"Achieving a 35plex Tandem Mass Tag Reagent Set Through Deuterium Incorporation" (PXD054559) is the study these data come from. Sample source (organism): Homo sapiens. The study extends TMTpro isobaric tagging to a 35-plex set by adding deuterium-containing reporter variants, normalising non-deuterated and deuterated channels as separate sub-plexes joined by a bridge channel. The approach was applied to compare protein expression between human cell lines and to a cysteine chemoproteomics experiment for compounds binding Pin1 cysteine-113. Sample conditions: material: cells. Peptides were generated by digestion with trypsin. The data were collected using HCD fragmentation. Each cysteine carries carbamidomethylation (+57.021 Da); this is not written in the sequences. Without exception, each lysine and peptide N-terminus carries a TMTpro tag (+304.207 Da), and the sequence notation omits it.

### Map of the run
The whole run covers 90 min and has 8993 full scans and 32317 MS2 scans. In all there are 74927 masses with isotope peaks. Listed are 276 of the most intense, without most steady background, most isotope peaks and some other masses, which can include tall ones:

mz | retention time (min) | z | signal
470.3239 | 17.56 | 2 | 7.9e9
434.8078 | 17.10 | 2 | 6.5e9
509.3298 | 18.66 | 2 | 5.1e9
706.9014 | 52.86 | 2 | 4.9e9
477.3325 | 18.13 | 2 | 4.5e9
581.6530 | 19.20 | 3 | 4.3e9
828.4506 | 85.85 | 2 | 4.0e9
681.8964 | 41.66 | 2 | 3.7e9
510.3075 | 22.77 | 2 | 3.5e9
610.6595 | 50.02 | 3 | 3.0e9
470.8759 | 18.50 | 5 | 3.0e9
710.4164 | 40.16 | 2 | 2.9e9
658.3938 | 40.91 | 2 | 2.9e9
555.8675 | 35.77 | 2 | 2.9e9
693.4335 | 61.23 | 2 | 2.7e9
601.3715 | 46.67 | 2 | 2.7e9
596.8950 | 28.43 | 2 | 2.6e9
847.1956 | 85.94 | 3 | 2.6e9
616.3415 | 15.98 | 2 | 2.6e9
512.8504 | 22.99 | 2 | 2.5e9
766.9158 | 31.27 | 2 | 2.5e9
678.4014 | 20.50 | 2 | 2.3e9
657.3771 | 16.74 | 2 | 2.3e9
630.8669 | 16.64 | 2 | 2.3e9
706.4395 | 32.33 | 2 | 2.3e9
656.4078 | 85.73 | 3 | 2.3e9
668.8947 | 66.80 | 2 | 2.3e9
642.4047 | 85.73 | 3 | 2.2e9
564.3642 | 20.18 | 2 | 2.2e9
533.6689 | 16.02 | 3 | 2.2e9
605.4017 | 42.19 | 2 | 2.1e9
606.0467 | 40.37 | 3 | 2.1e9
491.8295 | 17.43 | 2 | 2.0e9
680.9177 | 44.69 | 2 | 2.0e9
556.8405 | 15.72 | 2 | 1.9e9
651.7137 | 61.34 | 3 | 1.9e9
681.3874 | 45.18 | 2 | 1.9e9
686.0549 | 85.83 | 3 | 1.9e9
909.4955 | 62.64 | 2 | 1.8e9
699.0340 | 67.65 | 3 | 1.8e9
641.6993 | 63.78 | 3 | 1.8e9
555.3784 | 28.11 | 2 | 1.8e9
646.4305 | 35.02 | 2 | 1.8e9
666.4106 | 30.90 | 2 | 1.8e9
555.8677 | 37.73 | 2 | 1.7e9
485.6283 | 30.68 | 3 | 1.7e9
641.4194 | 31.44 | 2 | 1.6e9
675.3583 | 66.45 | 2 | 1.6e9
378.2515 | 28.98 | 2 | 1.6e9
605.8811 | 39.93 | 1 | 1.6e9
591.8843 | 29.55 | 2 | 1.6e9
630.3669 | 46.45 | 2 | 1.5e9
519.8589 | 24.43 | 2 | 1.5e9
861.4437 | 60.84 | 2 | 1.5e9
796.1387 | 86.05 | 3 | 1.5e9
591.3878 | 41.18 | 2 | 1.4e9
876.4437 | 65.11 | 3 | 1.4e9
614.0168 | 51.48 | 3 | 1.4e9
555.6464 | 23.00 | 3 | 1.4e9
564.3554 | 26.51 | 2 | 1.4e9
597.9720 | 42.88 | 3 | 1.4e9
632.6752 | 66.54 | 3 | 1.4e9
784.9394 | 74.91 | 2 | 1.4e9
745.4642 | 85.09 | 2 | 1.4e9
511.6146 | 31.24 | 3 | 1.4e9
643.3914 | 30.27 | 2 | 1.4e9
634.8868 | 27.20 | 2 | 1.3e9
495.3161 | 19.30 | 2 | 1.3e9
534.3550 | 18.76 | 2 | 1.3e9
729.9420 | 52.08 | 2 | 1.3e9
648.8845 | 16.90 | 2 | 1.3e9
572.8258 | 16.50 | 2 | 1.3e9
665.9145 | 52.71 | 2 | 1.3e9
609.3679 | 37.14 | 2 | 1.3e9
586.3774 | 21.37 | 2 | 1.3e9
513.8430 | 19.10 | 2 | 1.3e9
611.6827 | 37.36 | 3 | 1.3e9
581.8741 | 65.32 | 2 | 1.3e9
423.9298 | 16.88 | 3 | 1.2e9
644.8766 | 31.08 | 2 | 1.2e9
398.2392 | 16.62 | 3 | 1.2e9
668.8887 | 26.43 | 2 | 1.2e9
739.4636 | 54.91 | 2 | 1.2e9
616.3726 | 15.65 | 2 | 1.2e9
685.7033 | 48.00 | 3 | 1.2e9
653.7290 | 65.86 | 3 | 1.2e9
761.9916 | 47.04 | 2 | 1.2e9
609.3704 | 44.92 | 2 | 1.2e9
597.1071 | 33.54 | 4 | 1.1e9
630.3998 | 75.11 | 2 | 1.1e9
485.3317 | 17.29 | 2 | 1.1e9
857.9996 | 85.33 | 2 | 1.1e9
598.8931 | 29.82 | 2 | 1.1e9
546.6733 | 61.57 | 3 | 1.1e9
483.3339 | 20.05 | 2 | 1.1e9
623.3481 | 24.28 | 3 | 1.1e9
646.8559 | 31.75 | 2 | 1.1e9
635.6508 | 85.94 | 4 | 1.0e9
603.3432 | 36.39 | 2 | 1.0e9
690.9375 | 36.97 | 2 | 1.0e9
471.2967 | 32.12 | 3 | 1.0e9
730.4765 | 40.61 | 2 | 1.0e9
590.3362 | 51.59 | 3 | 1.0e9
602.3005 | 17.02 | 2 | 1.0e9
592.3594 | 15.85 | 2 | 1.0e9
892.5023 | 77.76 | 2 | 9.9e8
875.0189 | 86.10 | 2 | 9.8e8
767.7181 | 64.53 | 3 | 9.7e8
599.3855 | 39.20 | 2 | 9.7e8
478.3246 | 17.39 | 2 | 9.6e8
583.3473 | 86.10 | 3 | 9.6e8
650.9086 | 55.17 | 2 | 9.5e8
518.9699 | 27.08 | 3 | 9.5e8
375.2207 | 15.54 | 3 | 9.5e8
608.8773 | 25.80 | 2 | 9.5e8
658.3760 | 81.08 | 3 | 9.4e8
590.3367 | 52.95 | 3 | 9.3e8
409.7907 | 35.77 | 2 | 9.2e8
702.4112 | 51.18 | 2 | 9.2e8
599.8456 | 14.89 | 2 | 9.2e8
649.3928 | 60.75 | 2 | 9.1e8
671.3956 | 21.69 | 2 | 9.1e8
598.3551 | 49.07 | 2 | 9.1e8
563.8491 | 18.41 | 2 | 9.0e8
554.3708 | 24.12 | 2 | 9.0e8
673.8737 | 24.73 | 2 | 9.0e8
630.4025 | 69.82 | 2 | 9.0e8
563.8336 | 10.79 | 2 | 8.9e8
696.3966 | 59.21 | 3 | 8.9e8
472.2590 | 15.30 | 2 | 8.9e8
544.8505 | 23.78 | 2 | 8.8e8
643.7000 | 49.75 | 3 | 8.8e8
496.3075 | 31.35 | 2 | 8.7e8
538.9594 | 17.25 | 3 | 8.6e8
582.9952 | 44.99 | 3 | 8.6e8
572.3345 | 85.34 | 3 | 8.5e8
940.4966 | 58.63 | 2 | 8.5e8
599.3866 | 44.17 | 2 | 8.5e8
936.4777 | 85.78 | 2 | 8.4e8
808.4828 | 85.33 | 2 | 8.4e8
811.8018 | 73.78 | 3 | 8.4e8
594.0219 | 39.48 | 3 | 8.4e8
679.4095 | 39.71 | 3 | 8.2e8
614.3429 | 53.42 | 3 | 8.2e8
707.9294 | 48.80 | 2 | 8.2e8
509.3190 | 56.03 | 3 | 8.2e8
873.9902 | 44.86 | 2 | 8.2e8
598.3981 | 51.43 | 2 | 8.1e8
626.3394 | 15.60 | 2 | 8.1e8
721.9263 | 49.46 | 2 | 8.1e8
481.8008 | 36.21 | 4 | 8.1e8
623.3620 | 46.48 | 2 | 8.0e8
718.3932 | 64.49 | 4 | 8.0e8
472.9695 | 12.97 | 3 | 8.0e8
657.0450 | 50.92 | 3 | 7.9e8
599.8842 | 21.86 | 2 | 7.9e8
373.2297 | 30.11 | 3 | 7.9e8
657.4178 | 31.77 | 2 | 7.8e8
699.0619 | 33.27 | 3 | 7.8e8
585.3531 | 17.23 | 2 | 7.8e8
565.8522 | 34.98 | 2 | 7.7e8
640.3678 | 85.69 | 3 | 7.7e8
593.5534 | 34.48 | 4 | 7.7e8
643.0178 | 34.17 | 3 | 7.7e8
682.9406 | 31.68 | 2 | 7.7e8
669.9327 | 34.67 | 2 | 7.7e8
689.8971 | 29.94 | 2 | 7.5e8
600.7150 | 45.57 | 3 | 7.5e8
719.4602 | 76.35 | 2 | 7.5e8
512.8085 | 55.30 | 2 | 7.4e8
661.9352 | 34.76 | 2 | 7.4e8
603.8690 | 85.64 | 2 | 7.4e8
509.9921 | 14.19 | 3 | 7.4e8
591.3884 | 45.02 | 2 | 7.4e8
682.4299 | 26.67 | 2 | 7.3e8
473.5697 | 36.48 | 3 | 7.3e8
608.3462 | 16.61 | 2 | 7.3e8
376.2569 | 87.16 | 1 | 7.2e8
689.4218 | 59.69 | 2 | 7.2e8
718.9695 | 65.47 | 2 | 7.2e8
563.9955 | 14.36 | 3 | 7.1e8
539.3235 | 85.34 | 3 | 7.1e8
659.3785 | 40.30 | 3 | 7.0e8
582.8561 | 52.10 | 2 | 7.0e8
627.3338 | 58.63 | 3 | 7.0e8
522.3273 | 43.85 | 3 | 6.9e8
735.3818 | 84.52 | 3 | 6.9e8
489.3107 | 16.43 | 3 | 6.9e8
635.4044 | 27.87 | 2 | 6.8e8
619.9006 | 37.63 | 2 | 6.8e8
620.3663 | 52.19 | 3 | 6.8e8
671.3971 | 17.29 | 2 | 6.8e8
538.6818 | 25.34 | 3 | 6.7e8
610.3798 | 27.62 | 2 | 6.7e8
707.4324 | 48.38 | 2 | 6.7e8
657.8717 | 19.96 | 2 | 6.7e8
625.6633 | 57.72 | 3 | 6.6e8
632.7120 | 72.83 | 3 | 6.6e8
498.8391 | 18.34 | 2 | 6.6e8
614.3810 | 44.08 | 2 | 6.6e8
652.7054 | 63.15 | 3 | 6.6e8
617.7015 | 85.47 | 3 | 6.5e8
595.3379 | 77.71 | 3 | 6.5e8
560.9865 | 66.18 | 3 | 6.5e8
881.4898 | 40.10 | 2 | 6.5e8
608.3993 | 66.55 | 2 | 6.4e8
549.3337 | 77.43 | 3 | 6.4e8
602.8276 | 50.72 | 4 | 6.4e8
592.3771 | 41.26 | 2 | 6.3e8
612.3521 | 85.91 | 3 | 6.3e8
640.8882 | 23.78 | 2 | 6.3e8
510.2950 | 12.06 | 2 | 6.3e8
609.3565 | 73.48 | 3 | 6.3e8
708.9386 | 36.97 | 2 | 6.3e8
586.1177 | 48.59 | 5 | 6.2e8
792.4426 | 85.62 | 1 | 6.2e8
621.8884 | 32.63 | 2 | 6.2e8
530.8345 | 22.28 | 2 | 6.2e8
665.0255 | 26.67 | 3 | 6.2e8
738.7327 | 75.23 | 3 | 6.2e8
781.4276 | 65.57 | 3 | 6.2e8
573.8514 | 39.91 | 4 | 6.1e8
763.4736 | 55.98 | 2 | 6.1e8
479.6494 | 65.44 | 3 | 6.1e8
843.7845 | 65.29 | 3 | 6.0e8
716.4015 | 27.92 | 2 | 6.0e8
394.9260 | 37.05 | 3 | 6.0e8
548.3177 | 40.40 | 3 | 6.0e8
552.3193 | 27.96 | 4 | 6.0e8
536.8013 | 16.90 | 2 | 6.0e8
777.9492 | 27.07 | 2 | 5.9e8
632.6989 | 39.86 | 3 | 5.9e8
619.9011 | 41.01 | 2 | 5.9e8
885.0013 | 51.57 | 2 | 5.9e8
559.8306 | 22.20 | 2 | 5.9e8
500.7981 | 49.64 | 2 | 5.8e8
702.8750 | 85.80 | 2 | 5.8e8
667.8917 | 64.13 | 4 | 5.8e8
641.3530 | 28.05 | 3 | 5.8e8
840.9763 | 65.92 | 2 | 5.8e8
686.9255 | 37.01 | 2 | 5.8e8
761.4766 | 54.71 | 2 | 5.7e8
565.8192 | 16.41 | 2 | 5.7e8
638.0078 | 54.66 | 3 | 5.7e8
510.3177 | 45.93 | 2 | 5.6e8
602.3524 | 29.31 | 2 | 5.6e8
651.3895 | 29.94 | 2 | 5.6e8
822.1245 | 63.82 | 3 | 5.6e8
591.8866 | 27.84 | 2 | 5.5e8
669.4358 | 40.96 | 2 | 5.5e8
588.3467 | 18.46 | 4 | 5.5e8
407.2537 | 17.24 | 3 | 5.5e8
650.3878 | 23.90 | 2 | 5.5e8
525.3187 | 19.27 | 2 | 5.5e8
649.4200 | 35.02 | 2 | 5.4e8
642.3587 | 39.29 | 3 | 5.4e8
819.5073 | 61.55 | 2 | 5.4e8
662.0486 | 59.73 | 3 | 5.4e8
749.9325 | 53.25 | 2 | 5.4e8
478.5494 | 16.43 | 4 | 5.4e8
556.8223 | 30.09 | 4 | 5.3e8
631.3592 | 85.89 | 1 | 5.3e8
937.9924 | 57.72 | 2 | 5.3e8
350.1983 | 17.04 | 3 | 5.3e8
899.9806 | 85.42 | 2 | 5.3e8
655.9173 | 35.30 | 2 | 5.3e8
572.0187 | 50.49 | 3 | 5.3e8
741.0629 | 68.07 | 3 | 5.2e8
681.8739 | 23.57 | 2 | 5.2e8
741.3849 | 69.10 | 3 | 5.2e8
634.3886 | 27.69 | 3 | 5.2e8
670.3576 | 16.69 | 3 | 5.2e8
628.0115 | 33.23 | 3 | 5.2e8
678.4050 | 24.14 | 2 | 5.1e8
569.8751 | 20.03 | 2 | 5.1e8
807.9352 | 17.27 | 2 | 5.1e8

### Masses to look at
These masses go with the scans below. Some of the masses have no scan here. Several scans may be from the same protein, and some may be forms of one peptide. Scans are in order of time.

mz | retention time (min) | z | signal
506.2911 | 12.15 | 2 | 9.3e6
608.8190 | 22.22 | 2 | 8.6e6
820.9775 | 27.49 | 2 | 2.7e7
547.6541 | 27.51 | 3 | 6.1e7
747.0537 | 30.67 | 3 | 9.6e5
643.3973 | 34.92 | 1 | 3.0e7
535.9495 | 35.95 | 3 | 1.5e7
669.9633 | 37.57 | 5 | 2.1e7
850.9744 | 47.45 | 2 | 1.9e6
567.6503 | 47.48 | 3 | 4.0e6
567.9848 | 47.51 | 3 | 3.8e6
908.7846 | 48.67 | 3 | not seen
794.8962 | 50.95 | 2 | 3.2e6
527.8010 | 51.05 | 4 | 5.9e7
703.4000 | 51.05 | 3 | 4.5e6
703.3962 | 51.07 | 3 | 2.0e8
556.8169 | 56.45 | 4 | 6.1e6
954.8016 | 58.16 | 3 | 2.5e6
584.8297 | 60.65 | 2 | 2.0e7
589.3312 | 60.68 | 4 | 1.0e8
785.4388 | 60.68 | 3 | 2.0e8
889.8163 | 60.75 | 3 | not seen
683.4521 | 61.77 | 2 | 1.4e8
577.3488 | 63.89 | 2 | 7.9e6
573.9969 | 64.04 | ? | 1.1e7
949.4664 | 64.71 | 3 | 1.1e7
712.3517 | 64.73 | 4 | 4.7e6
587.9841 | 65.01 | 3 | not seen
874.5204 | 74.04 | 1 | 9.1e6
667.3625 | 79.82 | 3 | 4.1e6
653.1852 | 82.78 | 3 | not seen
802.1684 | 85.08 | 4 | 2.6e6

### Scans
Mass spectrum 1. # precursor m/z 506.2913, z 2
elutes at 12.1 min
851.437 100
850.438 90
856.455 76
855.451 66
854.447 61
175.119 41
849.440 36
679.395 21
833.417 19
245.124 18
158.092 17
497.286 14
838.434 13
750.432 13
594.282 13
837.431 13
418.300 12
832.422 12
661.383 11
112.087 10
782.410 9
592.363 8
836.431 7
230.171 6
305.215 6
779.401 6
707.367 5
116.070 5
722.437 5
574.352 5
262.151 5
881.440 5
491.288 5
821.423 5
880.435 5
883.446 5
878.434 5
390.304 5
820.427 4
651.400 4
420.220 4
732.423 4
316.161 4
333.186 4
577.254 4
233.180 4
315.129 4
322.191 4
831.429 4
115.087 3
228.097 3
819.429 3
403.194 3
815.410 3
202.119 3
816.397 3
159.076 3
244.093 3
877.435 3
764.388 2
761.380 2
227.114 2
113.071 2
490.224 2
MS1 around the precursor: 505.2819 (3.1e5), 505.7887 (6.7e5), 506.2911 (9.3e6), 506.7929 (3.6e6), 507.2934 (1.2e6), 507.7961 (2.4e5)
Marked peaks: 175.119 -> y1 | 262.151 -> y2 | 333.186 -> y3 | 420.220 -> y4 | 594.282 -> y6 | 418.300 -> b1 | 592.363 -> b3 | 679.395 -> b4 | 750.432 -> b5 | 158.092 -> y1-NH3 | 245.124 -> y2-NH3 | 316.161 -> y3-NH3 | 403.194 -> y4-NH3 | 490.224 -> y5-NH3 | 577.254 -> y6-NH3 | 574.352 -> b3-H2O | 661.383 -> b4-H2O | 732.423 -> b5-H2O | 390.304 -> a1 | 651.400 -> a4 | 722.437 -> a5 | 497.286 -> precursor-H2O^2 | 112.087 -> R-NH3 immonium | 305.215 -> intact tag
Sequence: LSSSASR (high, 95%)
Source protein: YTH domain-containing protein 1 (YTHDC1, Q96MU7)

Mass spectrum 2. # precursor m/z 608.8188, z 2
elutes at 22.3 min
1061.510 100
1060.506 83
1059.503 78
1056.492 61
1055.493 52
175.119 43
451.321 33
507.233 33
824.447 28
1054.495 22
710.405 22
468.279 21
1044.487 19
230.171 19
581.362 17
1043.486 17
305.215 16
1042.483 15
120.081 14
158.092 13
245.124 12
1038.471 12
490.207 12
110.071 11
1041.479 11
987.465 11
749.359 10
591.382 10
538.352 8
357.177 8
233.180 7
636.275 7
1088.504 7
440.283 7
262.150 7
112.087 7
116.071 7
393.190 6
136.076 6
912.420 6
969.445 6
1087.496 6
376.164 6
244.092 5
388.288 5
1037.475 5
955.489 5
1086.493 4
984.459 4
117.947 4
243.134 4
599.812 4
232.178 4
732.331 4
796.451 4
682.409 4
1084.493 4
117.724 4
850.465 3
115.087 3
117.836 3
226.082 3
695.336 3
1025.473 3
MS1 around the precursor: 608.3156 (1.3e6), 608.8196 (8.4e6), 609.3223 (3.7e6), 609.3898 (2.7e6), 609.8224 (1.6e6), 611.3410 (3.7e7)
Marked peaks: 175.119 -> y1 | 262.150 -> y2 | 393.190 -> y3 | 507.233 -> y4 | 636.275 -> y5 | 749.359 -> y6 | 468.279 -> b1 | 581.362 -> b2 | 710.405 -> b3 | 824.447 -> b4 | 955.489 -> b5 | 158.092 -> y1-NH3 | 245.124 -> y2-NH3 | 376.164 -> y3-NH3 | 490.207 -> y4-NH3 | 732.331 -> y6-NH3 | 440.283 -> a1 | 682.409 -> a3 | 796.451 -> a4 | 599.812 -> precursor-H2O^2 | 357.177 -> IEN internal | 112.087 -> R-NH3 immonium | 136.076 -> Y immonium | 305.215 -> intact tag
Sequence: YIENMSR (very high, 99%)
Source protein: PHD finger protein 6 (PHF6, Q8IWS0)

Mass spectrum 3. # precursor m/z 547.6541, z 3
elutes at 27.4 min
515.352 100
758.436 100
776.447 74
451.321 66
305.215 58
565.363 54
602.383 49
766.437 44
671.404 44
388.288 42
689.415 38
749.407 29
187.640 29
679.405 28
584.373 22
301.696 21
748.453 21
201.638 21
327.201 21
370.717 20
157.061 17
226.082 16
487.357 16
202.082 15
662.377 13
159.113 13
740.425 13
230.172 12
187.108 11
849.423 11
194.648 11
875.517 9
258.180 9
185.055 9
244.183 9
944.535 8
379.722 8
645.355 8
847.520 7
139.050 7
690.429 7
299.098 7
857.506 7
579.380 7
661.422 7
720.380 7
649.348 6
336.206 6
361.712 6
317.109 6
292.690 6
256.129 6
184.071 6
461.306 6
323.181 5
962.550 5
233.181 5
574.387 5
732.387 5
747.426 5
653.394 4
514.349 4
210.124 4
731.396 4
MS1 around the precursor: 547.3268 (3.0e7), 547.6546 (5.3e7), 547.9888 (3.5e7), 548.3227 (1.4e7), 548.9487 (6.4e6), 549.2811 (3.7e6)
Marked peaks: 451.321 -> y1 | 565.363 -> y2 | 679.405 -> y3 | 766.437 -> y4 | 515.352 -> b2 | 602.383 -> b3 | 689.415 -> b4 | 776.447 -> b5 | 875.517 -> b6 | 962.550 -> b7 | 662.377 -> y3-NH3 | 749.407 -> y4-NH3 | 584.373 -> b3-H2O | 671.404 -> b4-H2O | 758.436 -> b5-H2O | 857.506 -> b6-H2O | 944.535 -> b7-H2O | 487.357 -> a2 | 574.387 -> a3 | 661.422 -> a4 | 748.453 -> a5 | 847.520 -> a6 | 159.113 -> SV-CO internal | 184.071 -> SN-H2O internal | 187.108 -> SV internal | 202.082 -> SN internal | 305.215 -> intact tag
Sequence: PLSSSVSNNK (very high, 99%)
Source protein: YTH domain-containing protein 1 (YTHDC1, Q96MU7)

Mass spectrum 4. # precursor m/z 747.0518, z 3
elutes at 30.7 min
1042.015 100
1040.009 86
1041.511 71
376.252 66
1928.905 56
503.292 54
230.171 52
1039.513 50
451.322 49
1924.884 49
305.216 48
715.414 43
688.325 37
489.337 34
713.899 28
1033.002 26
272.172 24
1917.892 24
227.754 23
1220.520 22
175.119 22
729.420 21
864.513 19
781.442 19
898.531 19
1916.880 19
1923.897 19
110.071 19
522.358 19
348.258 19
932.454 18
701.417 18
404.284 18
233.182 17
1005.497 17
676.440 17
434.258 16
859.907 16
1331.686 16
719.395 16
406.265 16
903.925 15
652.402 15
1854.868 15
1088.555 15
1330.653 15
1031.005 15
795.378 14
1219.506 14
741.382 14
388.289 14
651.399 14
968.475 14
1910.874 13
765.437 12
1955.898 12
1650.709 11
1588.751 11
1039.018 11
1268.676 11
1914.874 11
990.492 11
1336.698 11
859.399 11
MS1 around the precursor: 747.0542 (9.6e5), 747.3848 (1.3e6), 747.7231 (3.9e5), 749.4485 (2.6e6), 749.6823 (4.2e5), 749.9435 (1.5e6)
Marked peaks: 451.322 -> y1 | 522.358 -> y2 | 651.399 -> y3 | 765.437 -> y4 | 864.513 -> y5 | 1088.555 -> y7 | 1330.653 -> y9 | 932.454 -> y13^2 | 376.252 -> b1 | 489.337 -> b2 | 652.402 -> b3 | 781.442 -> b4 | 1588.751 -> b11 | 348.258 -> a1 | 741.382 -> precursor-NH3^3 | 305.216 -> intact tag
Sequence: ALYEQNQSDVNEAK + a sodium ion in place of a proton (+21.982 Da) (site open) (high, 90%)
Source protein: DNA replication complex GINS protein PSF1 (GINS1, Q14691)

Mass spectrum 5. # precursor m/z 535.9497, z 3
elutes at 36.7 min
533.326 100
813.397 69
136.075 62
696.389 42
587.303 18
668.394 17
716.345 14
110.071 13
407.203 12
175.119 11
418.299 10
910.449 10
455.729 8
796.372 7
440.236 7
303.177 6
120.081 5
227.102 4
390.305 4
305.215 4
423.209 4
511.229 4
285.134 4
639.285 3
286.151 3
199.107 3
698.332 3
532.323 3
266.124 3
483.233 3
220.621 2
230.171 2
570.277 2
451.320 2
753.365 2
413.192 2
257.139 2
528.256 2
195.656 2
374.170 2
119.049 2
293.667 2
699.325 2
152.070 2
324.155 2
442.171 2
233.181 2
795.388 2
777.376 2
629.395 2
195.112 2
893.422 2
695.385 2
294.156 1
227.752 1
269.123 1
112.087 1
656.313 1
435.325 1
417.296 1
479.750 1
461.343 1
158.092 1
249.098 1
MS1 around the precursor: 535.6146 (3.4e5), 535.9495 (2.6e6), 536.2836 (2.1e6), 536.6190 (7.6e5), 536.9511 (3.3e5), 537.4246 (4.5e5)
Marked peaks: 175.119 -> y1 | 303.177 -> y2 | 440.236 -> y3 | 220.621 -> y3^2 | 587.303 -> y4 | 294.156 -> y4^2 | 716.345 -> y5 | 813.397 -> y6 | 407.203 -> y6^2 | 910.449 -> y7 | 455.729 -> y7^2 | 418.299 -> b1 | 533.326 -> b2 | 696.389 -> b3 | 158.092 -> y1-NH3 | 286.151 -> y2-NH3 | 423.209 -> y3-NH3 | 570.277 -> y4-NH3 | 698.332 -> y5-H2O | 699.325 -> y5-NH3 | 795.388 -> y6-H2O | 796.372 -> y6-NH3 | 893.422 -> y7-NH3 | 528.256 -> y8-H2O^2 | 390.305 -> a1 | 668.394 -> a3 | 195.112 -> PP internal | 199.107 -> PE-CO internal | 227.102 -> PE internal | 257.139 -> FH-CO internal | 266.124 -> HQ internal | 285.134 -> FH internal | 324.155 -> PPE internal | 374.170 -> PEF internal | 413.192 -> FHQ internal | 511.229 -> PEFH internal | 639.285 -> PEFHQ internal | 110.071 -> H immonium | 112.087 -> R-NH3 immonium | 120.081 -> F immonium | 136.075 -> Y immonium | 305.215 -> intact tag
Sequence: IDYPPEFHQR (very high, 99%)
Source protein: YTH domain-containing protein 1 (YTHDC1, Q96MU7)

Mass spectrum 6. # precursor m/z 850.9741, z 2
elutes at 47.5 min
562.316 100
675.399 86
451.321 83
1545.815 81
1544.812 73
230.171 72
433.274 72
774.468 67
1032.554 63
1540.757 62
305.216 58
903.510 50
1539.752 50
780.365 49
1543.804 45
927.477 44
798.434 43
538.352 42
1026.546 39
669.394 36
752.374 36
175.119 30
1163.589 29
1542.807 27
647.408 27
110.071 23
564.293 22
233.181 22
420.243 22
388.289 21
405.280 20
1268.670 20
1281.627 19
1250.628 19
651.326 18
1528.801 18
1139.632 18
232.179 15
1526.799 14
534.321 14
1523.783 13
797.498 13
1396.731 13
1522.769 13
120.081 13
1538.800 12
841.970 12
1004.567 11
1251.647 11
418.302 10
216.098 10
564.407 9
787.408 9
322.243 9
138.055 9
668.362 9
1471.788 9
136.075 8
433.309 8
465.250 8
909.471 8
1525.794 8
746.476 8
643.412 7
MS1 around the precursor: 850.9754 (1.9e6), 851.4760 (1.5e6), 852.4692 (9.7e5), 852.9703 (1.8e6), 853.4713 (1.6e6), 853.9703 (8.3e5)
Marked peaks: 451.321 -> y1 | 538.352 -> y2 | 669.394 -> y3 | 798.434 -> y4 | 927.477 -> y5 | 1026.546 -> y6 | 1139.632 -> y7 | 1268.670 -> y8 | 433.274 -> b1 | 562.316 -> b2 | 675.399 -> b3 | 774.468 -> b4 | 903.510 -> b5 | 1032.554 -> b6 | 1163.589 -> b7 | 1250.628 -> b8 | 433.309 -> y1-H2O | 909.471 -> y5-H2O | 1251.647 -> y8-NH3 | 405.280 -> a1 | 534.321 -> a2 | 647.408 -> a3 | 746.476 -> a4 | 841.970 -> precursor-H2O^2 | 305.216 -> intact tag
Sequence: QEIVEEMSK (very high, 99%)
Source protein: Terminal uridylyltransferase 4 (TUT4, Q5TAX3)

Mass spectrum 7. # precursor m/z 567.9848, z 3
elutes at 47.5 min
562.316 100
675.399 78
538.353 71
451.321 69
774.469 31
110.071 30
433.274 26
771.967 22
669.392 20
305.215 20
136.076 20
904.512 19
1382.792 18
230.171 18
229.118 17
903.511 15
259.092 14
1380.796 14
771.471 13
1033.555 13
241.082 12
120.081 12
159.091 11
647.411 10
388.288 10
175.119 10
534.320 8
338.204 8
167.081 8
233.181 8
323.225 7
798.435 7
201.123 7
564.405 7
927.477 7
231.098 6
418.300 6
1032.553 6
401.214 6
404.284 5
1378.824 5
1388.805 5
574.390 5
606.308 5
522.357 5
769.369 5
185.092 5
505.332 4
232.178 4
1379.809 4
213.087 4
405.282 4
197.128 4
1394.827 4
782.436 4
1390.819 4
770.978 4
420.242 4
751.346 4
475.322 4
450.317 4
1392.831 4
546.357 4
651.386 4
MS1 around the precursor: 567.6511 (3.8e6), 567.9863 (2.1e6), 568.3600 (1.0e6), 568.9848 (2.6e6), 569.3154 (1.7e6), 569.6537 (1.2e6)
Marked peaks: 451.321 -> y1 | 538.353 -> y2 | 669.392 -> y3 | 798.435 -> y4 | 927.477 -> y5 | 433.274 -> b1 | 562.316 -> b2 | 675.399 -> b3 | 774.469 -> b4 | 903.511 -> b5 | 1032.553 -> b6 | 651.386 -> y3-H2O | 405.282 -> a1 | 534.320 -> a2 | 647.411 -> a3 | 201.123 -> VE-CO internal | 229.118 -> VE internal | 231.098 -> EE-CO internal | 241.082 -> EE-H2O internal | 259.092 -> EE internal | 305.215 -> intact tag | 904.512 -> b5+i | 1033.555 -> b6+i
Sequence: QEIVEEMSK as its M+1 isotope (very high, 99%)
Source protein: Terminal uridylyltransferase 4 (TUT4, Q5TAX3)

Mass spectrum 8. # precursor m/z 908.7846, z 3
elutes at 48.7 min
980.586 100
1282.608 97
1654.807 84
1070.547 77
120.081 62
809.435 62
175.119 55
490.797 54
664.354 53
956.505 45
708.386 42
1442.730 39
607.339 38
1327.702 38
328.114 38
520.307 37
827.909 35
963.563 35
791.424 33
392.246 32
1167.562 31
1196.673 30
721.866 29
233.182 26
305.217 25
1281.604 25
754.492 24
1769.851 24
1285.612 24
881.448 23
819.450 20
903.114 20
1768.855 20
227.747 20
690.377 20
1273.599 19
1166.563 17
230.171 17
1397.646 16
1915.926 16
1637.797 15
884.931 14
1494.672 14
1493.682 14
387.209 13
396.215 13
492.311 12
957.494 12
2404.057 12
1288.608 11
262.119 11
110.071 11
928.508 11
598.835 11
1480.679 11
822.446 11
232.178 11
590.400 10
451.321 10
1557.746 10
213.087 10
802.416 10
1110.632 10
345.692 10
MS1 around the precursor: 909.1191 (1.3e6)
Marked peaks: 175.119 -> y1 | 754.492 -> y3 | 980.586 -> y5 | 490.797 -> y5^2 | 598.835 -> y7^2 | 1327.702 -> y8 | 664.354 -> y8^2 | 1442.730 -> y9 | 721.866 -> y9^2 | 1557.746 -> y10 | 1654.807 -> y11 | 827.909 -> y11^2 | 1768.855 -> y12 | 884.931 -> y12^2 | 1915.926 -> y13 | 392.246 -> b1 | 520.307 -> b2 | 607.339 -> b3 | 708.386 -> b4 | 809.435 -> b5 | 956.505 -> b6 | 1070.547 -> b7 | 1397.646 -> b10 | 590.400 -> y2-NH3 | 963.563 -> y5-NH3 | 1637.797 -> y11-NH3 | 690.377 -> b4-H2O | 791.424 -> b5-H2O | 492.311 -> a2 | 928.508 -> a6 | 903.114 -> precursor-NH3^3 | 213.087 -> PD internal | 262.119 -> FN internal | 328.114 -> PDD internal | 120.081 -> F immonium | 305.217 -> intact tag | 1769.851 -> y12+i
Sequence: SQSTTFNPDDMSEPEFKR (very high, 99%)
Source protein: Liprin-beta-1 (PPFIBP1, Q86W92)

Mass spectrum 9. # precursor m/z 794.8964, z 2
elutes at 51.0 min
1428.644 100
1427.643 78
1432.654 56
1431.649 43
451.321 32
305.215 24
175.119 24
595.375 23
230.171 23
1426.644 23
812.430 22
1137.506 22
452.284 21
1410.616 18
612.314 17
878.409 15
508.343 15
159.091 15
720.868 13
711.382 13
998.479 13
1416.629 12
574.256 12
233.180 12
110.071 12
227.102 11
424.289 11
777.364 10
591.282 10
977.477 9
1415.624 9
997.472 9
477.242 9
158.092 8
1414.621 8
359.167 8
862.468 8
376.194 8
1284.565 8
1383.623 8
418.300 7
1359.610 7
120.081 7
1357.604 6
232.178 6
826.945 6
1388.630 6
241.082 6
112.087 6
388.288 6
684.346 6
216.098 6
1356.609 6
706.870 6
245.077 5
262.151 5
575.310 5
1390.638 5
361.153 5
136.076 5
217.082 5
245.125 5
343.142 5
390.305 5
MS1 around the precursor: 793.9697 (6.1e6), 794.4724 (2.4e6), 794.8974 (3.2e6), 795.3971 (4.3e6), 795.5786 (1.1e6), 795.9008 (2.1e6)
Marked peaks: 175.119 -> y1 | 262.151 -> y2 | 376.194 -> y3 | 477.242 -> y4 | 591.282 -> y5 | 777.364 -> y6 | 878.409 -> y7 | 977.477 -> y8 | 1137.506 -> y9 | 452.284 -> b1 | 612.314 -> b2 | 711.382 -> b3 | 812.430 -> b4 | 158.092 -> y1-NH3 | 245.125 -> y2-NH3 | 359.167 -> y3-NH3 | 574.256 -> y5-NH3 | 424.289 -> a1 | 343.142 -> CVT-H2O internal | 361.153 -> CVT internal | 112.087 -> R-NH3 immonium | 120.081 -> F immonium | 159.091 -> W immonium | 305.215 -> intact tag
Sequence: FCVTWNTNSR (very high, 99%)
Source protein: Transducin beta-like protein 3 (TBL3, Q12788)

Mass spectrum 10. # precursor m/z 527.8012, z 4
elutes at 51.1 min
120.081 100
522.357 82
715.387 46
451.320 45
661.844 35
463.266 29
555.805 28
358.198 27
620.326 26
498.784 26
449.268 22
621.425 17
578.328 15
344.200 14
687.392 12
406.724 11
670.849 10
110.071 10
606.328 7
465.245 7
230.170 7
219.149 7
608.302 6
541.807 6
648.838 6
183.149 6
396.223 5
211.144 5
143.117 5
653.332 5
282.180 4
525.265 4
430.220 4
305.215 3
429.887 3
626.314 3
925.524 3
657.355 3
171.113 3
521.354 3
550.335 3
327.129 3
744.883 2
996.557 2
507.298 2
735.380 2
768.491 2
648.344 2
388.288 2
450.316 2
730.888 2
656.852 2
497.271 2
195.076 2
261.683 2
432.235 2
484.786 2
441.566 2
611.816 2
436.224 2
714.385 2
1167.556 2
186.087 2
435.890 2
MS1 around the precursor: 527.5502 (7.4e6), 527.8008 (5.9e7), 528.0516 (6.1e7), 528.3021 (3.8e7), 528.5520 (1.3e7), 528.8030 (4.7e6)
Marked peaks: 451.320 -> y1 | 522.357 -> y2 | 261.683 -> y2^2 | 621.425 -> y3 | 768.491 -> y4 | 465.245 -> b1 | 578.328 -> b2 | 715.387 -> b3 | 358.198 -> b3^2 | 406.724 -> b4^2 | 925.524 -> b5 | 463.266 -> b5^2 | 996.557 -> b6 | 498.784 -> b6^2 | 555.805 -> b7^2 | 620.326 -> b8^2 | 670.849 -> b9^2 | 611.816 -> b8-NH3^2 | 661.844 -> b9-H2O^2 | 735.380 -> b10-H2O^2 | 550.335 -> a2 | 687.392 -> a3 | 143.117 -> VA-CO internal | 171.113 -> VA internal | 183.149 -> PL-CO internal | 186.087 -> AN internal | 211.144 -> PL internal | 282.180 -> PLA internal | 396.223 -> PLAN internal | 525.265 -> PLANE internal | 626.314 -> PLANET internal | 110.071 -> H immonium | 120.081 -> F immonium | 305.215 -> intact tag
Sequence: CLHPLANETFVAK (very high, 99%)
Source protein: Isoform 1 of Four and a half LIM domains protein 1 (FHL1, Q13642-1) (or a close relative)

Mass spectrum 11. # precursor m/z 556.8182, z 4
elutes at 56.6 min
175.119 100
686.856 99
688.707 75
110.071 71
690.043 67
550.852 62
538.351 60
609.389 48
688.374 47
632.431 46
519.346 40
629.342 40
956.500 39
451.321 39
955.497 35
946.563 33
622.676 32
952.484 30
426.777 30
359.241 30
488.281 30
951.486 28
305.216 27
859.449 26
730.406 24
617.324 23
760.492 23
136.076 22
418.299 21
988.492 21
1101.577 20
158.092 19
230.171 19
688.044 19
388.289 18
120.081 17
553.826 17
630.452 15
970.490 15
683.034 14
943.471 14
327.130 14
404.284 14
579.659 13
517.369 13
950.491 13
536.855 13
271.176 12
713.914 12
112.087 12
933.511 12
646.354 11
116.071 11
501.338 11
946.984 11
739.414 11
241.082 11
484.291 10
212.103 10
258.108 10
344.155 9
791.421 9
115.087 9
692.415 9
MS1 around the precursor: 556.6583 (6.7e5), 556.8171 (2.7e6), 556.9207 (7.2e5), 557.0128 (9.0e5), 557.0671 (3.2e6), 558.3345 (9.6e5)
Marked peaks: 175.119 -> y1 | 359.241 -> y3 | 488.281 -> y4 | 617.324 -> y5 | 730.406 -> y6 | 859.449 -> y7 | 988.492 -> y8 | 1101.577 -> y9 | 629.342 -> y10^2 | 686.856 -> y11^2 | 426.777 -> b2^2 | 484.291 -> b3^2 | 579.659 -> b9^3 | 933.511 -> b10^2 | 622.676 -> b10^3 | 646.354 -> b11^3 | 158.092 -> y1-NH3 | 271.176 -> y2-NH3 | 970.490 -> y8-H2O | 553.826 -> b4-NH3^2 | 739.414 -> b7-NH3^2 | 112.087 -> R-NH3 immonium | 305.216 -> intact tag
Sequence: KDDRIEELEEALR (very high, 99%)
Source protein: ELKS/Rab6-interacting/CAST family member 1 (ERC1, Q8IUD2)

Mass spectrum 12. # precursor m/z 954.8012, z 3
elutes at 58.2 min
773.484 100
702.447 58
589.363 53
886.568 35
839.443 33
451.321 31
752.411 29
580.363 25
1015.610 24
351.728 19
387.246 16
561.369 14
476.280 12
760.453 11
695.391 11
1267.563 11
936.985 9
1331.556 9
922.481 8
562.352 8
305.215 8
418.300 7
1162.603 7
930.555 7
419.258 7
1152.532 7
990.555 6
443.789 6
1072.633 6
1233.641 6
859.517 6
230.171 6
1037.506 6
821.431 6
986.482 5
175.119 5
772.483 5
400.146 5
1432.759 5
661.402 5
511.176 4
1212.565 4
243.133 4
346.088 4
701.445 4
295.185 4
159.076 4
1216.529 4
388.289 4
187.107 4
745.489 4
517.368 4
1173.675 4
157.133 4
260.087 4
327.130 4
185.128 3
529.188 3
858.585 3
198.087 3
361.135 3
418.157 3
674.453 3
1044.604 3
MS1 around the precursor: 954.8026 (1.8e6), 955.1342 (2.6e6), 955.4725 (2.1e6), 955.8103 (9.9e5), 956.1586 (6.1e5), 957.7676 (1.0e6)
Marked peaks: 451.321 -> y1 | 580.363 -> y2 | 695.391 -> y3 | 752.411 -> y4 | 839.443 -> y5 | 986.482 -> y6 | 1216.529 -> y8 | 1331.556 -> y9 | 419.258 -> b1 | 476.280 -> b2 | 589.363 -> b3 | 702.447 -> b4 | 773.484 -> b5 | 886.568 -> b6 | 1015.610 -> b7 | 1072.633 -> b8 | 1173.675 -> b9 | 1432.759 -> b12 | 562.352 -> y2-H2O | 821.431 -> y5-H2O | 922.481 -> y6-CH4SO | 1037.506 -> y7-CH4SO | 1152.532 -> y8-CH4SO | 1267.563 -> y9-CH4SO | 561.369 -> a3 | 674.453 -> a4 | 745.489 -> a5 | 157.133 -> LA-CO internal | 159.076 -> GT internal | 185.128 -> LA internal | 243.133 -> IE internal | 260.087 -> GSD internal | 346.088 -> DDD internal | 361.135 -> TGSD internal | 305.215 -> intact tag
Sequence: NGILAIEGTGSDVDDDM[+15.9949]SGDEK (very high, 99%)
Source protein: Ubiquitin carboxyl-terminal hydrolase 9X (USP9X, Q93008)

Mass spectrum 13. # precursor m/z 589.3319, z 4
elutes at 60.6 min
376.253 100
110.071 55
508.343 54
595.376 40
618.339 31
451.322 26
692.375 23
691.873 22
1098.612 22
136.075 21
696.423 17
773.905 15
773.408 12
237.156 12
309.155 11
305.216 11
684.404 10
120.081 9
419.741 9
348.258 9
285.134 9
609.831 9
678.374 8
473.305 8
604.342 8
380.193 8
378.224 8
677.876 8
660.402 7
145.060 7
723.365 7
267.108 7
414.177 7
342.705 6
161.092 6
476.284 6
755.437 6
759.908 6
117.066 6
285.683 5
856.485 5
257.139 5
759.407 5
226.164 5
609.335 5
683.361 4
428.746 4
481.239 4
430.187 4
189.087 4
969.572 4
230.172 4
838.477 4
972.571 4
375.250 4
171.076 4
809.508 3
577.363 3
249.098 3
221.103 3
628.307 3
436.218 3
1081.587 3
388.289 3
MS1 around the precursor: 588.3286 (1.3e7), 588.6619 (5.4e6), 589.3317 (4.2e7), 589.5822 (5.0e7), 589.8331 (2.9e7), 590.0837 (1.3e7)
Marked peaks: 451.322 -> y1 | 226.164 -> y1^2 | 508.343 -> y2 | 595.376 -> y3 | 696.423 -> y4 | 809.508 -> y5 | 972.571 -> y6 | 376.253 -> b1 | 473.305 -> b2 | 684.404 -> b4 | 755.437 -> b5 | 856.485 -> b6 | 969.572 -> b7 | 1098.612 -> b8 | 618.339 -> b9^2 | 691.873 -> b10^2 | 773.408 -> b11^2 | 577.363 -> y3-H2O | 838.477 -> b6-H2O | 1081.587 -> b8-NH3 | 609.335 -> b9-H2O^2 | 609.831 -> b9-NH3^2 | 683.361 -> b10-NH3^2 | 348.258 -> a1 | 117.066 -> SG-CO internal | 145.060 -> SG internal | 161.092 -> TS-CO internal | 171.076 -> TS-H2O internal | 189.087 -> TS internal | 249.098 -> EH-H2O internal | 257.139 -> HF-CO internal | 267.108 -> EH internal | 285.134 -> HF internal | 309.155 -> PPN internal | 380.193 -> LEH internal | 414.177 -> EHF internal | 481.239 -> TLEH internal | 110.071 -> H immonium | 120.081 -> F immonium | 136.075 -> Y immonium | 305.216 -> intact tag | 692.375 -> b10^2+i | 773.905 -> b11^2+i
Sequence: APPNATLEHFYLTSGK (very high, 99%)
Source protein: Ceramide synthase 2 (CERS2, Q96G23)

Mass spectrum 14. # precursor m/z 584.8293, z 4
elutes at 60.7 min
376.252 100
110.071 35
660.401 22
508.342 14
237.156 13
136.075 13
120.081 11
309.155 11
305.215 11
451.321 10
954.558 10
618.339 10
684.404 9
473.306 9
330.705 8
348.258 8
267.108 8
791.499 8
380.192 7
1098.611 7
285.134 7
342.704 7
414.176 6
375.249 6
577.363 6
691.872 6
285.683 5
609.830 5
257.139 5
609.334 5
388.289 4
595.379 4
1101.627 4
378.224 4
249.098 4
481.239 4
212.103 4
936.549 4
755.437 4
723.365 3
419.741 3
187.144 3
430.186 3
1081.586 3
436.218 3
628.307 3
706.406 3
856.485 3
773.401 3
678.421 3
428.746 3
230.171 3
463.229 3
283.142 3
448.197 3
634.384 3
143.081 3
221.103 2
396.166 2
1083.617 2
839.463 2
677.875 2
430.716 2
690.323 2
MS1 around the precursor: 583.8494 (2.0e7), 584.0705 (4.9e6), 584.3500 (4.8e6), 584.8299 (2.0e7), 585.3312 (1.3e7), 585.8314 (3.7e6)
Against scan 13, this peptide measures about 18.01 Da lighter. Shared peaks include that scan's b6, b8, b9^2, b10^2, b11^2, y1, y2 and y3. Shifted by that mass: scan 13's y5 to 791.499, y6 to 954.558.
Marked peaks: 451.321 -> y1 | 508.342 -> y2 | 595.379 -> y3 | 791.499 -> y5 | 954.558 -> y6 | 1101.627 -> y7 | 376.252 -> b1 | 473.306 -> b2 | 684.404 -> b4 | 755.437 -> b5 | 856.485 -> b6 | 1098.611 -> b8 | 618.339 -> b9^2 | 691.872 -> b10^2 | 773.401 -> b11^2 | 577.363 -> y3-H2O | 660.401 -> y4-H2O | 330.705 -> y4-H2O^2 | 936.549 -> y6-H2O | 1083.617 -> y7-H2O | 839.463 -> b6-NH3 | 1081.586 -> b8-NH3 | 609.334 -> b9-H2O^2 | 609.830 -> b9-NH3^2 | 348.258 -> a1 | 212.103 -> PN internal | 249.098 -> EH-H2O internal | 257.139 -> HF-CO internal | 267.108 -> EH internal | 283.142 -> PNA internal | 285.134 -> HF internal | 309.155 -> PPN internal | 380.192 -> LEH internal | 396.166 -> EHF-H2O internal | 414.176 -> EHF internal | 448.197 -> HFY internal | 481.239 -> TLEH internal | 110.071 -> H immonium | 120.081 -> F immonium | 136.075 -> Y immonium | 305.215 -> intact tag
Sequence: APPNATLEHFYLT[-18.0106]SGK (moderate, 65%); APPNATLEHFYLTS[-18.0106]GK (very low, 20%)
The doubt is over which residue is modified.
Source protein: Ceramide synthase 2 (CERS2, Q96G23)

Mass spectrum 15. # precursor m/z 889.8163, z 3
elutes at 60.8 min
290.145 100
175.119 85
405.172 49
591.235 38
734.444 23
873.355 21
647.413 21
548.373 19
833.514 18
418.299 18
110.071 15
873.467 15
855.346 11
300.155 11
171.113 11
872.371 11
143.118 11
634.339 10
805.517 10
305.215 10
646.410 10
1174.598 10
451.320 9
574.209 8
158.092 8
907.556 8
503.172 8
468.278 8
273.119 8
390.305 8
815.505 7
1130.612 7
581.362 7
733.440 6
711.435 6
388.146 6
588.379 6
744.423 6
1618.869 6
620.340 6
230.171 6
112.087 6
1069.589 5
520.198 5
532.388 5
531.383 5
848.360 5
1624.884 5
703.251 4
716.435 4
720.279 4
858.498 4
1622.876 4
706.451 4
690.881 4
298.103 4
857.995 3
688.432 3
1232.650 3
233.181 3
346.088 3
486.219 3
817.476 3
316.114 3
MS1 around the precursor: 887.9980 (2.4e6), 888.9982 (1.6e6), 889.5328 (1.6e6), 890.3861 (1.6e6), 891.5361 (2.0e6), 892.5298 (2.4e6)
Marked peaks: 451.320 -> y1 | 588.379 -> y2 | 1174.598 -> y7 | 688.432 -> b4 | 817.476 -> b5 | 1130.612 -> b8 | 634.339 -> b9^2 | 690.881 -> b10^2 | 110.071 -> H immonium | 305.215 -> intact tag
Sequence: ALAQEQGQHLIPWMGDHK (high, 85%)
Source protein: Splicing factor, suppressor of white-apricot homolog (SFSWAP, Q12872)

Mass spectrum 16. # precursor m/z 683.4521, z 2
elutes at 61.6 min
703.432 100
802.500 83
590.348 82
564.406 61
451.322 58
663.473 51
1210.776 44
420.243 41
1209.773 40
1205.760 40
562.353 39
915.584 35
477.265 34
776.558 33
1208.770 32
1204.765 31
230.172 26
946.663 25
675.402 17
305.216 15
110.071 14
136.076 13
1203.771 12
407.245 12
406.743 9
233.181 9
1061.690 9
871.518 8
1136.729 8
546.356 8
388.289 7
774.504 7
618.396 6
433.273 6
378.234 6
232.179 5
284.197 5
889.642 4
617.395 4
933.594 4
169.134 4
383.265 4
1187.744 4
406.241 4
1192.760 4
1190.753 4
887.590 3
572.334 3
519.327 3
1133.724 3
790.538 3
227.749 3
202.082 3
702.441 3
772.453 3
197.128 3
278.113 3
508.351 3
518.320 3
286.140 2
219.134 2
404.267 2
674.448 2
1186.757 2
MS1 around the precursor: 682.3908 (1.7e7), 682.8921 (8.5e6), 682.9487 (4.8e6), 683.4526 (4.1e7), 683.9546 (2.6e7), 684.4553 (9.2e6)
Marked peaks: 451.322 -> y1 | 564.406 -> y2 | 663.473 -> y3 | 776.558 -> y4 | 889.642 -> y5 | 946.663 -> y6 | 420.243 -> b1 | 477.265 -> b2 | 590.348 -> b3 | 703.432 -> b4 | 802.500 -> b5 | 915.584 -> b6 | 572.334 -> b3-H2O | 562.353 -> a3 | 774.504 -> a5 | 887.590 -> a6 | 674.448 -> precursor-H2O^2 | 284.197 -> GII internal | 383.265 -> GIIV internal | 305.216 -> intact tag
Sequence: DGIIVLK (very high, 99%)
Source protein: Cation-independent mannose-6-phosphate receptor (IGF2R, P11717)

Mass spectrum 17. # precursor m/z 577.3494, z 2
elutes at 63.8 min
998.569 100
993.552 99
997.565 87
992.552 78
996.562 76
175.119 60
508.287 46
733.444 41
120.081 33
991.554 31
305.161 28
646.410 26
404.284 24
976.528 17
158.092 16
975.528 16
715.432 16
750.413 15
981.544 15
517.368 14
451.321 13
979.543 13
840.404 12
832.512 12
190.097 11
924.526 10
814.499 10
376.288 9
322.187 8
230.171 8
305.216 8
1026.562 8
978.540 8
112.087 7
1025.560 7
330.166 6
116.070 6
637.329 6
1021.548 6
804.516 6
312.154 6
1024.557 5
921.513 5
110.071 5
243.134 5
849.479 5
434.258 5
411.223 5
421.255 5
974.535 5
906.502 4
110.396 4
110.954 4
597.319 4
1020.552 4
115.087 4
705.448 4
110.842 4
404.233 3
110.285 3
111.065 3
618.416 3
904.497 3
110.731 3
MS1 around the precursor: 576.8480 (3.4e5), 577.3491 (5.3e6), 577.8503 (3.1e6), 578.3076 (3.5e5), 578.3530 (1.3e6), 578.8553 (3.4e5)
Marked peaks: 175.119 -> y1 | 322.187 -> y2 | 421.255 -> y3 | 508.287 -> y4 | 637.329 -> y5 | 750.413 -> y6 | 404.284 -> b1 | 517.368 -> b2 | 646.410 -> b3 | 733.444 -> b4 | 832.512 -> b5 | 158.092 -> y1-NH3 | 305.161 -> y2-NH3 | 404.233 -> y3-NH3 | 715.432 -> b4-H2O | 814.499 -> b5-H2O | 376.288 -> a1 | 618.416 -> a3 | 705.448 -> a4 | 804.516 -> a5 | 312.154 -> LES-H2O internal | 330.166 -> LES internal | 112.087 -> R-NH3 immonium | 120.081 -> F immonium | 305.216 -> intact tag
Sequence: VLESVFR (very high, 99%)
Source protein: Polycomb group RING finger protein 6 (PCGF6, Q9BYE7)

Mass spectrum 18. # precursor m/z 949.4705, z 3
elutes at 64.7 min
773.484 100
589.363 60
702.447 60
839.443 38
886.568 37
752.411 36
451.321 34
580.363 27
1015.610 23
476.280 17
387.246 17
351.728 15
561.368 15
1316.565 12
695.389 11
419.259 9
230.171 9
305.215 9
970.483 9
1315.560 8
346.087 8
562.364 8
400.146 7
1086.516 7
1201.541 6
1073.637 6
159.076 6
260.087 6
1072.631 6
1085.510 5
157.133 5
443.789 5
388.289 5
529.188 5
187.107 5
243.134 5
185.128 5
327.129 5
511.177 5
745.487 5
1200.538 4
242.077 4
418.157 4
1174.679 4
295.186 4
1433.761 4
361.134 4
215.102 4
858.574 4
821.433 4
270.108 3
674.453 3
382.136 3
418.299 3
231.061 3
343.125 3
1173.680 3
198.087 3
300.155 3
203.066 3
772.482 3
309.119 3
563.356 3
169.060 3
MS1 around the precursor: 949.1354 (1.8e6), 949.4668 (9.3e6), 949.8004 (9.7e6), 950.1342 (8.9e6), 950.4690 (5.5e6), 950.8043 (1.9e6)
Relative to scan 12, this peptide measures about 15.99 Da lighter. Recurring here: that scan's b7, b8, b9, y1, y2, y3, y4 and y5. Shifted by that mass: scan 12's y6 to 970.483, y8 to 1200.538, y9 to 1315.560.
Marked peaks: 451.321 -> y1 | 580.363 -> y2 | 695.389 -> y3 | 752.411 -> y4 | 839.443 -> y5 | 970.483 -> y6 | 1085.510 -> y7 | 1200.538 -> y8 | 1315.560 -> y9 | 419.259 -> b1 | 476.280 -> b2 | 589.363 -> b3 | 702.447 -> b4 | 773.484 -> b5 | 886.568 -> b6 | 1015.610 -> b7 | 1072.631 -> b8 | 1173.680 -> b9 | 821.433 -> y5-H2O | 561.368 -> a3 | 674.453 -> a4 | 745.487 -> a5 | 858.574 -> a6 | 157.133 -> LA-CO internal | 159.076 -> GT internal | 185.128 -> LA internal | 187.107 -> DV-CO internal | 203.066 -> SD internal | 215.102 -> DV internal | 231.061 -> DD internal | 242.077 -> GSD-H2O internal | 243.134 -> IE internal | 260.087 -> GSD internal | 300.155 -> IEG internal | 346.087 -> DDD internal | 361.134 -> TGSD internal | 305.215 -> intact tag | 1073.637 -> b8+i | 1086.516 -> y7+i | 1174.679 -> b9+i | 1201.541 -> y8+i | 1316.565 -> y9+i
Sequence: NGILAIEGTGSDVDDDMSGDEK (very high, 99%)
Source protein: Ubiquitin carboxyl-terminal hydrolase 9X (USP9X, Q93008)

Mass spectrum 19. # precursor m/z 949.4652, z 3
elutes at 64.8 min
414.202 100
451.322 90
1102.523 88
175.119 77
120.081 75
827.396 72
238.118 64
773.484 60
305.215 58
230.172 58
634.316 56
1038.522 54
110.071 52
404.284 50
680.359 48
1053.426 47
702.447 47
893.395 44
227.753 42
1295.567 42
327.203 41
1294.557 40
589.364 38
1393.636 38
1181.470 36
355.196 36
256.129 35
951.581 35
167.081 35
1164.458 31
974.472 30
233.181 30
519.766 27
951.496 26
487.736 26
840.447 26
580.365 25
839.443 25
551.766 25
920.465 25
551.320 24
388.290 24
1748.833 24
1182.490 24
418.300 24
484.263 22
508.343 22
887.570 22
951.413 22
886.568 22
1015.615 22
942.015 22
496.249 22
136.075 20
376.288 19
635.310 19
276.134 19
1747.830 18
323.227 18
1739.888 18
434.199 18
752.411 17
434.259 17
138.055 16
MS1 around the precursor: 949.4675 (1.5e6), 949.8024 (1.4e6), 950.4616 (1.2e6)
The same precursor as scan 18 and at about the same time. Shared peaks include that scan's b4, b5, b6, b7, y1, y2, y4 and y5.
Marked peaks: 451.322 -> y1 | 580.365 -> y2 | 752.411 -> y4 | 839.443 -> y5 | 589.364 -> b3 | 702.447 -> b4 | 773.484 -> b5 | 886.568 -> b6 | 1015.615 -> b7 | 305.215 -> intact tag | 840.447 -> y5+i | 887.570 -> b6+i
Sequence: NGILAIEGTGSDVDDDMSGDEK (high, 90%)
Source protein: Ubiquitin carboxyl-terminal hydrolase 9X (USP9X, Q93008)

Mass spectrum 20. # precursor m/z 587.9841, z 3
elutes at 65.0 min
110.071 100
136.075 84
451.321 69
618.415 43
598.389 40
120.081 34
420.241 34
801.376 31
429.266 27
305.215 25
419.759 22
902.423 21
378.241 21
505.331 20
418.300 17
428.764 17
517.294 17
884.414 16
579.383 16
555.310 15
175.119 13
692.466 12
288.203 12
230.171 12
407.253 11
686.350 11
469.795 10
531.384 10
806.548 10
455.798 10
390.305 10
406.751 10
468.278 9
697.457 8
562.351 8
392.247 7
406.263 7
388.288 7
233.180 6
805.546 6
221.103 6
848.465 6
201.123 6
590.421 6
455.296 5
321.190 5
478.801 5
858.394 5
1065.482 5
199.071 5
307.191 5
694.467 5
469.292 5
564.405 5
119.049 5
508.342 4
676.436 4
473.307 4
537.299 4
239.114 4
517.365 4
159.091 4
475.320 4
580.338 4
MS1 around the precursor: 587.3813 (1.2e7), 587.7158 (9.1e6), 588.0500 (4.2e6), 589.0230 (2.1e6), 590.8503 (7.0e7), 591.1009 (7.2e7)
Marked peaks: 451.321 -> y1 | 598.389 -> y2 | 697.457 -> y3 | 468.278 -> b1 | 555.310 -> b2 | 686.350 -> b3 | 801.376 -> b4 | 902.423 -> b5 | 1065.482 -> b6 | 537.299 -> b2-H2O | 884.414 -> b5-H2O | 120.081 -> F immonium | 136.075 -> Y immonium | 305.215 -> intact tag
Sequence: YSMDTYVFK (very high, 99%)
Source protein: Ubiquitin-conjugating enzyme E2 variant 3 (UEVLD, Q8IX04)

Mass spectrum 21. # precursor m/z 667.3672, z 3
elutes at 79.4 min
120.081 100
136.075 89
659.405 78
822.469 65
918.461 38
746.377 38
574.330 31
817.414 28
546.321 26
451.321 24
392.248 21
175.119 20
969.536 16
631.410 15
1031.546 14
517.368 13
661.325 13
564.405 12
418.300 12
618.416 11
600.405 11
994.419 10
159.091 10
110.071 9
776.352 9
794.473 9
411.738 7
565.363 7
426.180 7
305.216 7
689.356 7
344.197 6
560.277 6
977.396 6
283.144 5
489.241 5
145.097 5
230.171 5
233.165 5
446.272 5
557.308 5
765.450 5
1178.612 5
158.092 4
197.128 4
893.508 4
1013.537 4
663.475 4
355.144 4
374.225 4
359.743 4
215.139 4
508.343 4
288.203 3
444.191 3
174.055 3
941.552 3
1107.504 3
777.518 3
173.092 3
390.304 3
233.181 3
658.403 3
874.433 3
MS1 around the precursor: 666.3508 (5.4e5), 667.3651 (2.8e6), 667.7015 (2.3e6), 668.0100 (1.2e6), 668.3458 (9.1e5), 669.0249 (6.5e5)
Marked peaks: 175.119 -> y1 | 288.203 -> y2 | 446.272 -> y4 | 574.330 -> y5 | 689.356 -> y6 | 746.377 -> y7 | 817.414 -> y8 | 918.461 -> y9 | 1031.546 -> y10 | 1178.612 -> y11 | 392.248 -> b1 | 546.321 -> b3 | 659.405 -> b4 | 822.469 -> b5 | 969.536 -> b6 | 158.092 -> y1-NH3 | 557.308 -> y5-NH3 | 1013.537 -> y10-H2O | 631.410 -> a4 | 794.473 -> a5 | 145.097 -> TA-CO internal | 173.092 -> TA internal | 197.128 -> LT-H2O internal | 215.139 -> LT internal | 120.081 -> F immonium | 136.075 -> Y immonium | 305.216 -> intact tag
Sequence: SPGLYFLTAGDQGTLR (very high, 99%)
Source protein: Transducin beta-like protein 3 (TBL3, Q12788)

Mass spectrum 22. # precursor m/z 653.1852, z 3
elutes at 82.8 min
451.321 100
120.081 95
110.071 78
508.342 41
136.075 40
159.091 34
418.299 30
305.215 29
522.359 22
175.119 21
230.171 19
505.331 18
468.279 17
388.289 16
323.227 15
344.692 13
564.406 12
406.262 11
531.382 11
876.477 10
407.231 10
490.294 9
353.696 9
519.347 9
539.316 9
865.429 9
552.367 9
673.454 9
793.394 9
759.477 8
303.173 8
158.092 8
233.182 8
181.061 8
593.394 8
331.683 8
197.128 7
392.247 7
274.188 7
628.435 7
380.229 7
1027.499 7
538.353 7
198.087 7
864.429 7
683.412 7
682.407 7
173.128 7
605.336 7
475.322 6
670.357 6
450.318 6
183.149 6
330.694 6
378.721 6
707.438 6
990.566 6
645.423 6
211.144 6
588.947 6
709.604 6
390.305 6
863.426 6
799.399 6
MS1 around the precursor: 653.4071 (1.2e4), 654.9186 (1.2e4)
Marked peaks: none made
Sequence: unidentified

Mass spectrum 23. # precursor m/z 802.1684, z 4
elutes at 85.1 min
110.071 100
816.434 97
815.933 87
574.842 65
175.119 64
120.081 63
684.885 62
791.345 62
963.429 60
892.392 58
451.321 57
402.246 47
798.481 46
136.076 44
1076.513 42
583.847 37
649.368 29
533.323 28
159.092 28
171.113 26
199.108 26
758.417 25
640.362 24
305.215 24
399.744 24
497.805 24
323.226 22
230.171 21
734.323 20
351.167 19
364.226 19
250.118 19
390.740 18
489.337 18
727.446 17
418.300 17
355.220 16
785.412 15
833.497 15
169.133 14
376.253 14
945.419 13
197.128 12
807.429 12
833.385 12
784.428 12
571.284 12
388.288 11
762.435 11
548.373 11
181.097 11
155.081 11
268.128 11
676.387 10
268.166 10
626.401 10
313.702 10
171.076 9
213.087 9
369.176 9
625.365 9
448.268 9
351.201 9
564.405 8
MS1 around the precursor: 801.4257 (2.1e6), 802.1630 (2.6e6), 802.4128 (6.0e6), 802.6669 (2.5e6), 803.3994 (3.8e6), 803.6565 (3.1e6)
Marked peaks: 175.119 -> y1 | 402.246 -> y4 | 734.323 -> y7 | 791.345 -> y8 | 892.392 -> y9 | 963.429 -> y10 | 1076.513 -> y11 | 376.253 -> b1 | 489.337 -> b2 | 626.401 -> b3 | 313.702 -> b3^2 | 727.446 -> b4 | 364.226 -> b4^2 | 798.481 -> b5 | 399.744 -> b5^2 | 448.268 -> b6^2 | 497.805 -> b7^2 | 533.323 -> b8^2 | 583.847 -> b9^2 | 649.368 -> b10^2 | 684.885 -> b11^2 | 758.417 -> b12^2 | 815.933 -> b13^2 | 945.419 -> y10-H2O | 355.220 -> b4-H2O^2 | 390.740 -> b5-H2O^2 | 574.842 -> b9-H2O^2 | 640.362 -> b10-H2O^2 | 169.133 -> PV-CO internal | 171.113 -> VA internal | 181.097 -> PT-H2O internal | 197.128 -> PV internal | 199.108 -> PT internal | 213.087 -> DP internal | 268.166 -> APV internal | 110.071 -> H immonium | 120.081 -> F immonium | 305.215 -> intact tag | 816.434 -> b13^2+i
Sequence: AIHTAPVATMAFDPTSTLLATGGCDGAVR (high, 90%)
Source protein: Transducin beta-like protein 3 (TBL3, Q12788)

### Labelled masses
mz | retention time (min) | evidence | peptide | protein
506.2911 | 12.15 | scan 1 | LSSSASR | YTHDC1
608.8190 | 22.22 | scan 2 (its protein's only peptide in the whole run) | YIENMSR | PHF6 (rests on one peptide)
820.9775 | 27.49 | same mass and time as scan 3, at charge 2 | PLSSSVSNNK | YTHDC1
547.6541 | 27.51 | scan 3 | PLSSSVSNNK | YTHDC1
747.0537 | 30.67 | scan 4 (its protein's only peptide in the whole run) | ALYEQNQSDVNEAK + a sodium ion in place of a proton (+21.982 Da) (site open) | GINS1 (rests on one peptide)
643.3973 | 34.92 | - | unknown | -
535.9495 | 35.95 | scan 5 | IDYPPEFHQR | YTHDC1
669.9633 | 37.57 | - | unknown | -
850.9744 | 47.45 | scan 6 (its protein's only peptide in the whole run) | QEIVEEMSK | TUT4 (rests on one peptide)
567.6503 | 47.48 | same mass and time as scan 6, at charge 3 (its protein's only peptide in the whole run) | QEIVEEMSK | TUT4 (rests on one peptide)
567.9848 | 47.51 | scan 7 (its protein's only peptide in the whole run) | QEIVEEMSK as its M+1 isotope | TUT4 (rests on one peptide)
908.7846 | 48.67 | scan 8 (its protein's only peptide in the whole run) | SQSTTFNPDDMSEPEFKR | PPFIBP1 (rests on one peptide)
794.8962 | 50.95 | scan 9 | FCVTWNTNSR | TBL3
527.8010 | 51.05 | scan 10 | CLHPLANETFVAK | FHL1 (or a close relative)
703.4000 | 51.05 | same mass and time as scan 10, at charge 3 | CLHPLANETFVAK | FHL1 (or a close relative)
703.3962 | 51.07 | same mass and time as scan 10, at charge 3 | CLHPLANETFVAK | FHL1 (or a close relative)
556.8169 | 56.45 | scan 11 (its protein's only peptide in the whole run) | KDDRIEELEEALR | ERC1 (rests on one peptide)
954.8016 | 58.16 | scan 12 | NGILAIEGTGSDVDDDM[+15.9949]SGDEK | USP9X
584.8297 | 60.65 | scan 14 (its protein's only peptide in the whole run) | APPNATLEHFYLT[-18.0106]SGK (site uncertain) | CERS2 (rests on one peptide)
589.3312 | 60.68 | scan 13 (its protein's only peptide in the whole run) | APPNATLEHFYLTSGK | CERS2 (rests on one peptide)
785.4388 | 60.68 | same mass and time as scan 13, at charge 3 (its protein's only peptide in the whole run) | APPNATLEHFYLTSGK | CERS2 (rests on one peptide)
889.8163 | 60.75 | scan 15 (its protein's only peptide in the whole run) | ALAQEQGQHLIPWMGDHK | SFSWAP (rests on one peptide)
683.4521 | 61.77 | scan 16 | DGIIVLK | IGF2R
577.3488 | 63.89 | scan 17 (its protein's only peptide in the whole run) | VLESVFR | PCGF6 (rests on one peptide)
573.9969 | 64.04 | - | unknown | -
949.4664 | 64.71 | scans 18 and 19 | NGILAIEGTGSDVDDDMSGDEK | USP9X
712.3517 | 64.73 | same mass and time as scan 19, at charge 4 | NGILAIEGTGSDVDDDMSGDEK | USP9X
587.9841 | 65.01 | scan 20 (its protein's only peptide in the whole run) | YSMDTYVFK | UEVLD (rests on one peptide)
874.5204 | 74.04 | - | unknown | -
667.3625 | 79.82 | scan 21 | SPGLYFLTAGDQGTLR | TBL3
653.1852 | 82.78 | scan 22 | unknown | -
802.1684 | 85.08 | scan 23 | AIHTAPVATMAFDPTSTLLATGGCDGAVR | TBL3

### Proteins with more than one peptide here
- Scans 1, 3 and 5: 3 peptides of YTH domain-containing protein 1 (YTHDC1, Q96MU7). These scans cover residues 73-82, 117-123 and 551-560 of its 727 residues.
- Scans 9, 21 and 23: 3 peptides of Transducin beta-like protein 3 (TBL3, Q12788). These scans cover residues 106-134, 257-272 and 717-726 of its 808 residues.